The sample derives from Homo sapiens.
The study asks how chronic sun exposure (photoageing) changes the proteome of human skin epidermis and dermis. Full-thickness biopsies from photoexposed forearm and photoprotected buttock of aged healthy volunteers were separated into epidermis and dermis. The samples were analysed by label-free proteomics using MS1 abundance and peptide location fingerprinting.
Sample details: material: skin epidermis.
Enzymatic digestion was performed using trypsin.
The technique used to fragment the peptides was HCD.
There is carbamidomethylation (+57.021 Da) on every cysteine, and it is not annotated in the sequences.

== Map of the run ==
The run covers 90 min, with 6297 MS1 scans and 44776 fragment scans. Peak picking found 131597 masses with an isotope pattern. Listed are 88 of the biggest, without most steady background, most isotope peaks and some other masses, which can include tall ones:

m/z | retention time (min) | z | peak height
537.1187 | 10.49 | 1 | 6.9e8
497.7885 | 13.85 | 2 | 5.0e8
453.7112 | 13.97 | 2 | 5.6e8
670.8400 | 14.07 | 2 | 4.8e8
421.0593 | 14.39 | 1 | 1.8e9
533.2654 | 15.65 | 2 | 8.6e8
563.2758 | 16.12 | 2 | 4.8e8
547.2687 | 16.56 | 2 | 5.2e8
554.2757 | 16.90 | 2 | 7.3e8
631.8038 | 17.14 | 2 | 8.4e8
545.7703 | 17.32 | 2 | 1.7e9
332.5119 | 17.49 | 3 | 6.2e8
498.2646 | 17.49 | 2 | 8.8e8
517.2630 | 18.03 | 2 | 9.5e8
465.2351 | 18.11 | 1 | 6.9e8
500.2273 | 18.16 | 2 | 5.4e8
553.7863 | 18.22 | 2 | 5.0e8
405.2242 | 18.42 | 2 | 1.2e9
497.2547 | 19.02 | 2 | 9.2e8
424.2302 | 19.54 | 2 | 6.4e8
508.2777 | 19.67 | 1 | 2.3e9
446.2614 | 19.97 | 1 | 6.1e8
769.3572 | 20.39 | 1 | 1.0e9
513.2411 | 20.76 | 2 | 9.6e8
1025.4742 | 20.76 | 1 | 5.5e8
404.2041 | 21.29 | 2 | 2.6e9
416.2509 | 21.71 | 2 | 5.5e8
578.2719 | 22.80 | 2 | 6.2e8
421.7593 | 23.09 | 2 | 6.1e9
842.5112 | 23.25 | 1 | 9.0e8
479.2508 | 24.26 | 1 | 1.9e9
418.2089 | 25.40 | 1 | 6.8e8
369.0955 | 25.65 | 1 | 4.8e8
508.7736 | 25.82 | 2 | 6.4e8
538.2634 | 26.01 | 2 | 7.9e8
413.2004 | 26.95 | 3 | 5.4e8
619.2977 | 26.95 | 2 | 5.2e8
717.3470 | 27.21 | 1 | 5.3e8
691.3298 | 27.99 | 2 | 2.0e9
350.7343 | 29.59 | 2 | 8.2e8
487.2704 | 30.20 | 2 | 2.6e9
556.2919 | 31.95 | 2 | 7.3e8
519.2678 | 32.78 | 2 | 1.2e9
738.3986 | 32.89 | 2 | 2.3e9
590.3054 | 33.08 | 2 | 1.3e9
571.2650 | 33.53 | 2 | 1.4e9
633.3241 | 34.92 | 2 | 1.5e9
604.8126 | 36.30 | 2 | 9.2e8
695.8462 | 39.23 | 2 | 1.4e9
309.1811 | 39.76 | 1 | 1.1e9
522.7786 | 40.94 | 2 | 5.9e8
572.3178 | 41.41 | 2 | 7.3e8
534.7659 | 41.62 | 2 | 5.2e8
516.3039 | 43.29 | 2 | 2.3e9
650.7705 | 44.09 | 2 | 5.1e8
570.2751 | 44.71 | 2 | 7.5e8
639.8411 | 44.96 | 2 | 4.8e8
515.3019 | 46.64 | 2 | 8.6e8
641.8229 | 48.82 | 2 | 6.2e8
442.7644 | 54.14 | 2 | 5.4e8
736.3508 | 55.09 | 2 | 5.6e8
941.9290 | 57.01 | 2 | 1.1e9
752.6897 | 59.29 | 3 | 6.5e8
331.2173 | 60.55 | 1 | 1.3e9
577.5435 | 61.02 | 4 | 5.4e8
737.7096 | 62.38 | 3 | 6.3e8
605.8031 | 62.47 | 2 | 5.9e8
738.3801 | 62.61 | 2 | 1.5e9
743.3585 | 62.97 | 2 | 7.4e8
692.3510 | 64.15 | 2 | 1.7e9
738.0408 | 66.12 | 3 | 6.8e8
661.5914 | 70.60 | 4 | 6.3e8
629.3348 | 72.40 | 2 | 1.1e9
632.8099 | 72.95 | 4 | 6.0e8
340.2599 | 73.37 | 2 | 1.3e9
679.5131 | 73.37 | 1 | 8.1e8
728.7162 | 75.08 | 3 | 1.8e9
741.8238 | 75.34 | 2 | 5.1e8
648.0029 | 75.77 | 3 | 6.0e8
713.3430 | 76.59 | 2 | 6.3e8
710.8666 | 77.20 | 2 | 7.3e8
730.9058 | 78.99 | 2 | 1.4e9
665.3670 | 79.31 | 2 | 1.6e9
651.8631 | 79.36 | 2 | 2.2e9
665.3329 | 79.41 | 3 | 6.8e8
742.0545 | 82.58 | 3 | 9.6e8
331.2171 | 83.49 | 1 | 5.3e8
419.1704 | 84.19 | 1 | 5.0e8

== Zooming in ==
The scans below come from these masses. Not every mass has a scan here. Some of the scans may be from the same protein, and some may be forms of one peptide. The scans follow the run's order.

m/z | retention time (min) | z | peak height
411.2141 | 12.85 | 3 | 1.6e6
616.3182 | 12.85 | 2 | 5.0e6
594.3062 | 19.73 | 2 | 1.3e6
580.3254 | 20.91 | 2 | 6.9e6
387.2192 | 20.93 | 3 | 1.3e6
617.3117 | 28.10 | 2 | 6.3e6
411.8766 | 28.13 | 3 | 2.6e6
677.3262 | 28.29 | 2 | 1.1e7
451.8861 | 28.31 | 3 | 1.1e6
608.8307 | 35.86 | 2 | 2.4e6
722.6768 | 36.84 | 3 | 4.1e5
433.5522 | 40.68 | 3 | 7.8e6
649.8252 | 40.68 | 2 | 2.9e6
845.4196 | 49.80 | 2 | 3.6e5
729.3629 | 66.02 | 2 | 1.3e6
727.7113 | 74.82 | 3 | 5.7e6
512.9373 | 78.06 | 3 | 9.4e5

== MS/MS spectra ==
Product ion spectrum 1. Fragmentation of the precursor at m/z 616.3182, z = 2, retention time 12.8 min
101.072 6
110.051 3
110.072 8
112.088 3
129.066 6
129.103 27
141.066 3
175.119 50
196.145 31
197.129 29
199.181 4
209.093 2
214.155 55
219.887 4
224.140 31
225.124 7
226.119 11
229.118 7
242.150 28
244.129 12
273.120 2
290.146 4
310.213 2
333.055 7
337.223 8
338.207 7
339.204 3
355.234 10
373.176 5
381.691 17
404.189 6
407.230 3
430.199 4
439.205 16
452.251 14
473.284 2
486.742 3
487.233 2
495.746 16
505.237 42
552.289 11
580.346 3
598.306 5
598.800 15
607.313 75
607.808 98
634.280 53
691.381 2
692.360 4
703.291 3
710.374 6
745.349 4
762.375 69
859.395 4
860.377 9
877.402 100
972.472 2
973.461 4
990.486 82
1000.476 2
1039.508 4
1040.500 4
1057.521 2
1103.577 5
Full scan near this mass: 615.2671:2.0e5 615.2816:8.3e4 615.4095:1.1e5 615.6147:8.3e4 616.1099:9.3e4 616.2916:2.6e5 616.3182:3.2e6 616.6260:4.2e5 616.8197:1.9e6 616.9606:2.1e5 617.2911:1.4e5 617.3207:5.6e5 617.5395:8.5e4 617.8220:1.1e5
Peak annotations:
175.119	y1
290.146	y2
404.189	y3
505.237	y4
634.280	y5
762.375	y6
381.691	y6++
877.402	y7
439.205	y7++
990.486	y8
495.746	y8++
1103.577	y9
552.289	y9++
242.150	b2
355.234	b3
1057.521	b9
273.120	y2-NH3
745.349	y6-NH3
373.176	y6-NH3++
859.395	y7-H2O
860.377	y7-NH3
430.199	y7-H2O++
972.472	y8-H2O
973.461	y8-NH3
486.742	y8-H2O++
224.140	b2-H2O
225.124	b2-NH3
337.223	b3-H2O
338.207	b3-NH3
452.251	b4-H2O
580.346	b5-H2O
710.374	b6-NH3
1039.508	b9-H2O
1040.500	b9-NH3
101.072	a1
214.155	a2
607.313	precursor-H2O++
607.808	precursor-NH3++
229.118	int ID
244.129	int DK
112.088	immonium R-NH3
Likeliest peptide: QLIDKETNDR (near certain)

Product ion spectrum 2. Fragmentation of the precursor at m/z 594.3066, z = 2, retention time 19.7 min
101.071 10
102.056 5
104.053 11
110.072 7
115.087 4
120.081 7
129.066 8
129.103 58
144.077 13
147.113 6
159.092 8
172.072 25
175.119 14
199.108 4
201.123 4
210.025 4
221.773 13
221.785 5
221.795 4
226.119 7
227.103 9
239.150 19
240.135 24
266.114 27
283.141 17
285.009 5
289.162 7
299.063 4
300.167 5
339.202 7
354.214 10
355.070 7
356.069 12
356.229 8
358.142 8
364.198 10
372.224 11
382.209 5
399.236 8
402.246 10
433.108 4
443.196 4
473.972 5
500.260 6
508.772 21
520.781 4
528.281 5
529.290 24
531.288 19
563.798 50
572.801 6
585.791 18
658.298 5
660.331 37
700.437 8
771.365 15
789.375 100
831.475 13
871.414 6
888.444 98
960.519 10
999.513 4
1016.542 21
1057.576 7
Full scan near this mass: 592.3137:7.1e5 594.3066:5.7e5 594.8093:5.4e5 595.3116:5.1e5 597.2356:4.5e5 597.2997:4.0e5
Peak annotations:
175.119	y1
289.162	y2
402.246	y3
531.288	y4
660.331	y5
789.375	y6
888.444	y7
1016.542	y8
508.772	y8++
172.072	b1
300.167	b2
399.236	b3
528.281	b4
771.365	y6-H2O
871.414	y7-NH3
999.513	y8-NH3
500.260	y8-NH3++
283.141	b2-NH3
382.209	b3-NH3
144.077	a1
585.791	precursor-NH3++
101.071	immonium Q
102.056	immonium E
Likeliest peptide: [Carbamyl]-QKVEEELNR (very likely)

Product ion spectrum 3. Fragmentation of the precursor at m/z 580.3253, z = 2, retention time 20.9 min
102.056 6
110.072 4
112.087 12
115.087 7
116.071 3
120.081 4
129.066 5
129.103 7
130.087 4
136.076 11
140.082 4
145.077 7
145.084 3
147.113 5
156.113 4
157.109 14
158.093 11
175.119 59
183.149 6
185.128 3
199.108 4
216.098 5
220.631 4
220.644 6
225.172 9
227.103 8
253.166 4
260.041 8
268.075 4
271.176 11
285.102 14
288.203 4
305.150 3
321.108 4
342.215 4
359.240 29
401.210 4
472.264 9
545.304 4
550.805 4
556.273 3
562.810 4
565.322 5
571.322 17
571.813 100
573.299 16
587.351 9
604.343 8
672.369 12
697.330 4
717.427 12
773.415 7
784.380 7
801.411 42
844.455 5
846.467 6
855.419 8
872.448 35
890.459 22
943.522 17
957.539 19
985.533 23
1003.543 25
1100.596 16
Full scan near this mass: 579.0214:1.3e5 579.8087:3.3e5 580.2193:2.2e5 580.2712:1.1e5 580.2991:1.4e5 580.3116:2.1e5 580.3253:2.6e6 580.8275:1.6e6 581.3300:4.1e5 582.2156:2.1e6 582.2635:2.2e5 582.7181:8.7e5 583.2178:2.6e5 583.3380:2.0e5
Peak annotations:
175.119	y1
288.203	y2
359.240	y3
587.351	y5
890.459	y8
1003.543	y9
573.299	b5
672.369	b6
801.411	b7
401.210	b7++
872.448	b8
985.533	b9
157.109	y1-H2O
158.093	y1-NH3
271.176	y2-NH3
342.215	y3-NH3
253.166	b2-NH3
556.273	b5-NH3
784.380	b7-NH3
855.419	b8-NH3
545.304	a5
773.415	a7
844.455	a8
957.539	a9
571.322	precursor-H2O++
571.813	precursor-NH3++
185.128	int AL
102.056	immonium E
112.087	immonium R-NH3
Likeliest peptide: RLSSEVEALR (near certain)
Another precursor seems to contribute: TNPEIQSTLR, 2+, precursor 579.81. Ions: b2 216.098, y5 604.343, y6 717.427, y7 846.467, y8 943.522

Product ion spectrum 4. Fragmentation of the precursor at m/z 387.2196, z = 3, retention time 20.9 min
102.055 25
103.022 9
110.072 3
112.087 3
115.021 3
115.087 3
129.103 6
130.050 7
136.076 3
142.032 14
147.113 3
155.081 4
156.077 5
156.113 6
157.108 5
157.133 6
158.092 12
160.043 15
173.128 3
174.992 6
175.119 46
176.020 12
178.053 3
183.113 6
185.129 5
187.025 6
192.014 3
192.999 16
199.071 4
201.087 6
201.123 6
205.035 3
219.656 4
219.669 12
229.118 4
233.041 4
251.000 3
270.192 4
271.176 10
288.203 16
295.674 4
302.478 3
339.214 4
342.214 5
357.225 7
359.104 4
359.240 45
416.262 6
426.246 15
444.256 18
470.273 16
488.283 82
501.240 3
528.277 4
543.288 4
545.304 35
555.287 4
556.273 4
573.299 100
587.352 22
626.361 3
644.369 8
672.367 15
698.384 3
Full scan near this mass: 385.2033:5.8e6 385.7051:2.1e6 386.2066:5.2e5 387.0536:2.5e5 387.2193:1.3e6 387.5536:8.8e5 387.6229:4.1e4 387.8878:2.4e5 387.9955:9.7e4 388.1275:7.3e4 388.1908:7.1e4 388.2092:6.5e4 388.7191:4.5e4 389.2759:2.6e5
Same neutral mass as scan 3, in a different charge state and at about the same time. Shared peaks include scan 3's b5, b6, y1, y2, y3 and y5.
Peak annotations:
175.119	y1
288.203	y2
359.240	y3
488.283	y4
587.352	y5
270.192	b2
357.225	b3
444.256	b4
573.299	b5
672.367	b6
157.108	y1-H2O
158.092	y1-NH3
271.176	y2-NH3
342.214	y3-NH3
470.273	y4-H2O
698.384	y6-H2O
339.214	b3-H2O
426.246	b4-H2O
555.287	b5-H2O
556.273	b5-NH3
416.262	a4
545.304	a5
644.369	a6
157.133	int AL-CO
173.128	int LS-CO
183.113	int LS-H2O
185.129	int AL
201.087	int EA
201.123	int LS
229.118	int EV
102.055	immonium E
112.087	immonium R-NH3
Likeliest peptide: RLSSEVEALR (near certain)

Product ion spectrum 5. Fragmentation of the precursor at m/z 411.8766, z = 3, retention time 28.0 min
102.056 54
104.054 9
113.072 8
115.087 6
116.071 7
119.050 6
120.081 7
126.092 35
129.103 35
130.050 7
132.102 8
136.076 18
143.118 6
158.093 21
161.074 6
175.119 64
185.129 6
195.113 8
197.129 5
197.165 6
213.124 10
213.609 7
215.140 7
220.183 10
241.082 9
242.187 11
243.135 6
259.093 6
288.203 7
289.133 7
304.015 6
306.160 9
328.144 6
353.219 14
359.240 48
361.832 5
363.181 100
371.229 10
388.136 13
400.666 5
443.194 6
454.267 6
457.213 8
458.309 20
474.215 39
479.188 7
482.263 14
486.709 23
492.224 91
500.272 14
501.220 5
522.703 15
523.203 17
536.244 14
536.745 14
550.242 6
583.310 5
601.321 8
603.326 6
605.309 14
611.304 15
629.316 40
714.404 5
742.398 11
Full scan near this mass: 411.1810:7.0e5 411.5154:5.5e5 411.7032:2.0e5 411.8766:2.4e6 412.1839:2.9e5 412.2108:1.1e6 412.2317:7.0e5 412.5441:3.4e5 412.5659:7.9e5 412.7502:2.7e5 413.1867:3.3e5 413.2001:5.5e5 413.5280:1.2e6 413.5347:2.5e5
Peak annotations:
175.119	y1
306.160	y2
363.181	y3
492.224	y4
605.309	y5
242.187	b2
371.229	b3
500.272	b4
629.316	b5
742.398	b6
158.093	y1-NH3
289.133	y2-NH3
474.215	y4-H2O
353.219	b3-H2O
482.263	b4-H2O
611.304	b5-H2O
601.321	a5
714.404	a6
215.140	int LE-CO
241.082	int EE-H2O
243.135	int LE
259.093	int EE
388.136	int EEE
501.220	int LEEE
102.056	immonium E
104.054	immonium M
Likeliest peptide: KLEEELEGMR (near certain)

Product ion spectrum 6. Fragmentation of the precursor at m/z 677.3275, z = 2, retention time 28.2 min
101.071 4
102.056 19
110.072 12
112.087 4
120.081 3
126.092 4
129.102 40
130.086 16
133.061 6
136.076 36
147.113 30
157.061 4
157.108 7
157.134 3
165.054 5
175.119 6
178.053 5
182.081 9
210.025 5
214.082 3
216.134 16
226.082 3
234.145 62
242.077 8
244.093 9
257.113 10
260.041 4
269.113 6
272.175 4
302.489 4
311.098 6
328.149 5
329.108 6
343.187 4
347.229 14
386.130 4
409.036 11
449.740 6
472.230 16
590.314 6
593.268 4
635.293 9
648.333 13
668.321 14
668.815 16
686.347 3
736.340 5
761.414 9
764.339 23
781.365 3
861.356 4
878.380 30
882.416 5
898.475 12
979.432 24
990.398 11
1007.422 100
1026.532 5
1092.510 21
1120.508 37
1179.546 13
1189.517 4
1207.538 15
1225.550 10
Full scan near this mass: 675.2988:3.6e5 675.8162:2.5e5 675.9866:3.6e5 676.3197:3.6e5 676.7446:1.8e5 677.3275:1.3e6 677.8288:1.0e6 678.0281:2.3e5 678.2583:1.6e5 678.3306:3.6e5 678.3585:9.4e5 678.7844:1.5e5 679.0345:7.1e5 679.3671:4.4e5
Peak annotations:
147.113	y1
234.145	y2
347.229	y3
590.314	y5
882.416	y7
343.187	b2
472.230	b3
635.293	b4
764.339	b5
878.380	b6
1007.422	b7
1120.508	b8
1207.538	b9
129.102	y1-H2O
130.086	y1-NH3
216.134	y2-H2O
861.356	b6-NH3
990.398	b7-NH3
1189.517	b9-H2O
736.340	a5
979.432	a7
1092.510	a8
1179.546	a9
668.321	precursor-H2O++
668.815	precursor-NH3++
226.082	int EN-H2O
244.093	int EN
102.056	immonium E
112.087	immonium R-NH3
136.076	immonium Y
Likeliest peptide: RWEYENELSK (near certain)

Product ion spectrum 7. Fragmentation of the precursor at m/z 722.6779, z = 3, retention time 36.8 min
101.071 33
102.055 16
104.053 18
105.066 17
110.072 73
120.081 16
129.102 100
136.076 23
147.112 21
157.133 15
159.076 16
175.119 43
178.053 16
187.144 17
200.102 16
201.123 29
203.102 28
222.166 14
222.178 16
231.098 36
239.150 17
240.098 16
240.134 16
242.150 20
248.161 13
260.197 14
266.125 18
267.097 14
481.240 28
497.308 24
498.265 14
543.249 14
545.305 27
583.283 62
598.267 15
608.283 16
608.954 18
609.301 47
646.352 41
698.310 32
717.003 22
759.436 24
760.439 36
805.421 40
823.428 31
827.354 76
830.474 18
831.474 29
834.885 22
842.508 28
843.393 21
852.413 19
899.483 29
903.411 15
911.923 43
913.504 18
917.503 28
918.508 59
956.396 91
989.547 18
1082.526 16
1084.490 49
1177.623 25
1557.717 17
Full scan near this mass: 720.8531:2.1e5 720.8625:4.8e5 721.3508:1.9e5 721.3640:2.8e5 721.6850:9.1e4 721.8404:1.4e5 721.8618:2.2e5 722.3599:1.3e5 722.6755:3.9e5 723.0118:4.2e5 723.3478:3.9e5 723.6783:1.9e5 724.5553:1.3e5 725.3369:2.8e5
Peak annotations:
175.119	y1
583.283	y5
698.310	y6
827.354	y7
956.396	y8
1084.490	y9
1557.717	y13
843.393	y14++
911.923	y15++
608.283	y15+++
231.098	b2
481.240	b4
609.301	b5
823.428	b7
1082.526	b9
598.267	y10-NH3++
834.885	y14-NH3++
903.411	y15-NH3++
805.421	b7-H2O
102.055	a1
203.102	a2
717.003	precursor-NH3+++
242.150	int QL
266.125	int HQ
101.071	immonium Q
104.053	immonium M
110.072	immonium H
136.076	immonium Y
Likeliest peptide: [Formyl]-TTIHQLTMQKEEDTSGYR (likely); else TT[Formyl]IHQLTMQKEEDTSGYR (long shot); else T[Formyl]TIHQLTMQKEEDTSGYR (long shot)

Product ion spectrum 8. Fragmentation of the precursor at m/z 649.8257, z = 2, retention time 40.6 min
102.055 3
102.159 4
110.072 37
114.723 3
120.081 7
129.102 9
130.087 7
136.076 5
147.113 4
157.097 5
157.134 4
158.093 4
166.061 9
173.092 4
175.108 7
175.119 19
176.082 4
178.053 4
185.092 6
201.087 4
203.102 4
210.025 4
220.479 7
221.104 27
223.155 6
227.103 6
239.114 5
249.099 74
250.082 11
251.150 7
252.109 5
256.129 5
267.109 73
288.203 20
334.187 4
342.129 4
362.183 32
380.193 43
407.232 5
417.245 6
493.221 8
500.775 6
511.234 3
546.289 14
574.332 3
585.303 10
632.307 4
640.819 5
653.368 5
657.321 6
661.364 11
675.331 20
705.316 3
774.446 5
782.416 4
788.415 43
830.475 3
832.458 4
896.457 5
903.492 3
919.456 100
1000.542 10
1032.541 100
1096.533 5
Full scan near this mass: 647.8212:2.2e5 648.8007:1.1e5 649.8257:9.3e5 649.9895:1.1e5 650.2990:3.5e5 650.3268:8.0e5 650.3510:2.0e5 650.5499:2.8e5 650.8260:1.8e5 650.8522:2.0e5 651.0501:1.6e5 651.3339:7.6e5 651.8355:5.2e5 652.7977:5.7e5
Peak annotations:
175.119	y1
288.203	y2
417.245	y3
546.289	y4
675.331	y5
788.415	y6
919.456	y7
1032.541	y8
585.303	y9++
267.109	b2
380.193	b3
511.234	b4
158.093	y1-NH3
657.321	y5-H2O
249.099	b2-H2O
362.183	b3-H2O
493.221	b4-H2O
102.055	a1
239.114	a2
640.819	precursor-H2O++
223.155	int HL-CO
251.150	int HL
110.072	immonium H
Likeliest peptide: EHLMLEEELR (near certain)
Another precursor seems to contribute: TTAENEFVM[Oxidation]LK, 2+, precursor 649.82. Ions: y1 147.113, b2 203.102, y3 407.232, y5 653.368, y6 782.416, y7 896.457, y9 1096.533

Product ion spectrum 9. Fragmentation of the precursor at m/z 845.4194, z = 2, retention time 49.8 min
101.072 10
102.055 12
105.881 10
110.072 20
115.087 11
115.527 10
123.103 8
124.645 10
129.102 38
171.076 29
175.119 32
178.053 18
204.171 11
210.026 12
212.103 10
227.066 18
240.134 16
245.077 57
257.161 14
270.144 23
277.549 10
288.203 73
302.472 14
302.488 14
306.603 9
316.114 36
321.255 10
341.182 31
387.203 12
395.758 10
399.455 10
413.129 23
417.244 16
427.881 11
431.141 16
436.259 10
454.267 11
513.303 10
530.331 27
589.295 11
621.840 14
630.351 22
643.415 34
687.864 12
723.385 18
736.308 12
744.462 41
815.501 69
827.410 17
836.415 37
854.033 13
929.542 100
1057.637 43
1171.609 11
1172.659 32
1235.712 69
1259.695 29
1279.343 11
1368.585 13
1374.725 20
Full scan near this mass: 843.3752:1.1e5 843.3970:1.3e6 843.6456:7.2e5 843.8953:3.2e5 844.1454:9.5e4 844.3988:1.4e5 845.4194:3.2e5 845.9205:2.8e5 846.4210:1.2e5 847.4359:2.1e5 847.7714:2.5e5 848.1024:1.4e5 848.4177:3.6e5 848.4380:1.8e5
Peak annotations:
175.119	y1
288.203	y2
417.244	y3
530.331	y4
643.415	y5
744.462	y6
815.501	y7
929.542	y8
1057.637	y9
1172.659	y10
1259.695	y11
630.351	y11++
1374.725	y12
687.864	y12++
723.385	y13++
245.077	b2
316.114	b3
431.141	b4
513.303	y4-NH3
621.840	y11-NH3++
227.066	b2-H2O
413.129	b4-H2O
836.415	precursor-H2O++
102.055	immonium E
Likeliest peptide: [Formyl]-SEADSDKNATILELR (very likely)

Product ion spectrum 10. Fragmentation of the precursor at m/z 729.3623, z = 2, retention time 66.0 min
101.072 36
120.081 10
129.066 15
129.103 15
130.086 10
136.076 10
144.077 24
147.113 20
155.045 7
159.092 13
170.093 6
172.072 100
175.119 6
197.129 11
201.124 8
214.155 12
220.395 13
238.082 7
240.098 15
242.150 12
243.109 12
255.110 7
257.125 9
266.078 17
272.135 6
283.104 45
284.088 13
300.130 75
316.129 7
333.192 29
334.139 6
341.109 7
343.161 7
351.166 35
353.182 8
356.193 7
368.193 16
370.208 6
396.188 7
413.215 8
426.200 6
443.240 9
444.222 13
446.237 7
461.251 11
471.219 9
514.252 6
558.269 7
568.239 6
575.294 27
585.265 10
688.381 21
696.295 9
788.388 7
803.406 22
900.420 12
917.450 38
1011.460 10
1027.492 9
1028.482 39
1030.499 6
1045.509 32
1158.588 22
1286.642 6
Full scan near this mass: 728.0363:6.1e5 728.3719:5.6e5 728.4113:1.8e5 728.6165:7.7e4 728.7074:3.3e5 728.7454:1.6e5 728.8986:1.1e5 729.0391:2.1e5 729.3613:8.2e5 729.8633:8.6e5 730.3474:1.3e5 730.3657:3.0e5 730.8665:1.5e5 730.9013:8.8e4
Peak annotations:
147.113	y1
333.192	y2
461.251	y3
575.294	y4
688.381	y5
803.406	y6
917.450	y7
1045.509	y8
1158.588	y9
1286.642	y10
172.072	b1
300.130	b2
413.215	b3
129.103	y1-H2O
130.086	y1-NH3
443.240	y3-H2O
444.222	y3-NH3
558.269	y4-NH3
900.420	y7-NH3
1027.492	y8-H2O
1028.482	y8-NH3
514.252	y8-H2O++
283.104	b2-NH3
396.188	b3-NH3
144.077	a1
272.135	a2
214.155	int QI-CO
242.150	int QI
243.109	int QN
343.161	int NDL
356.193	int IQN
370.208	int QIQ
471.219	int IQND
101.072	immonium Q
159.092	immonium W
Likeliest peptide: [Carbamyl]-QQIQNDLNQWK (very likely)

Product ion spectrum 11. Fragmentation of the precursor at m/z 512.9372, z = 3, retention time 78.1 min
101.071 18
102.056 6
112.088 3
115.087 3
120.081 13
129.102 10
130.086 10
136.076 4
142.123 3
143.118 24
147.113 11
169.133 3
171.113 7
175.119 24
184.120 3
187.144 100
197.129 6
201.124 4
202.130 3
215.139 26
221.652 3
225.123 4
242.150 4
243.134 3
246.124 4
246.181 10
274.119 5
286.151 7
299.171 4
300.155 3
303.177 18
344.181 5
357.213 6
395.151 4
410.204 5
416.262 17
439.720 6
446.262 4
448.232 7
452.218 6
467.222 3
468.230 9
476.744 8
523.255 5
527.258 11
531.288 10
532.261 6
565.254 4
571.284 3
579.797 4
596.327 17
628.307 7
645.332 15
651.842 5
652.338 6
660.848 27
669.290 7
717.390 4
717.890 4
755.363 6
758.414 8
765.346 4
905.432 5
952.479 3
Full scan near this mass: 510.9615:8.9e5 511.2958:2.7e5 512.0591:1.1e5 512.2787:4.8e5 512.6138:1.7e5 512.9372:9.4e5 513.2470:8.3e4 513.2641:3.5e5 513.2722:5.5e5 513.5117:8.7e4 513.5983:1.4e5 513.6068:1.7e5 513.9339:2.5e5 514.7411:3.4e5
Peak annotations: nothing assigned
Likeliest peptide: unidentified

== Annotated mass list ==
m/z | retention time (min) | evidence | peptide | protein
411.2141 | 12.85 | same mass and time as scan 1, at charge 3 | QLIDKETNDR | DSP
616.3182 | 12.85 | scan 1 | QLIDKETNDR | DSP
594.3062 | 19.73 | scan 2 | [Carbamyl]-QKVEEELNR | DSP
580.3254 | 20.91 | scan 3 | RLSSEVEALR | DSP
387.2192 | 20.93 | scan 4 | RLSSEVEALR | DSP
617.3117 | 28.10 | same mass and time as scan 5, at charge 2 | KLEEELEGMR | DSP
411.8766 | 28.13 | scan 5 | KLEEELEGMR | DSP
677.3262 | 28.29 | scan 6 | RWEYENELSK | DSP
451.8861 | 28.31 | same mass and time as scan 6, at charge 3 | RWEYENELSK | DSP
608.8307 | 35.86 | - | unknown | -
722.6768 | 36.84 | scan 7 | [Formyl]-TTIHQLTMQKEEDTSGYR (site uncertain) | DSP
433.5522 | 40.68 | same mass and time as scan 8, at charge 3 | EHLMLEEELR | DSP
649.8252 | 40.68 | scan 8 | EHLMLEEELR | DSP
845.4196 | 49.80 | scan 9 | [Formyl]-SEADSDKNATILELR | DSP
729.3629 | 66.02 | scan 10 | [Carbamyl]-QQIQNDLNQWK | DSP
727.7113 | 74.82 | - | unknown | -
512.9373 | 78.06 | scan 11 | unknown | -

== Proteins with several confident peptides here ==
- Scans 1, 2, 3, 4, 5, 6, 7, 8, 9 and 10: 9 peptides of Desmoplakin (DSP, P15924). These scans cover residues 1341-1350, 1375-1392, 1488-1497, 1571-1579, 1593-1602, 1656-1665, 1716-1725, 1739-1753 and 1858-1868 of its 2871 residues.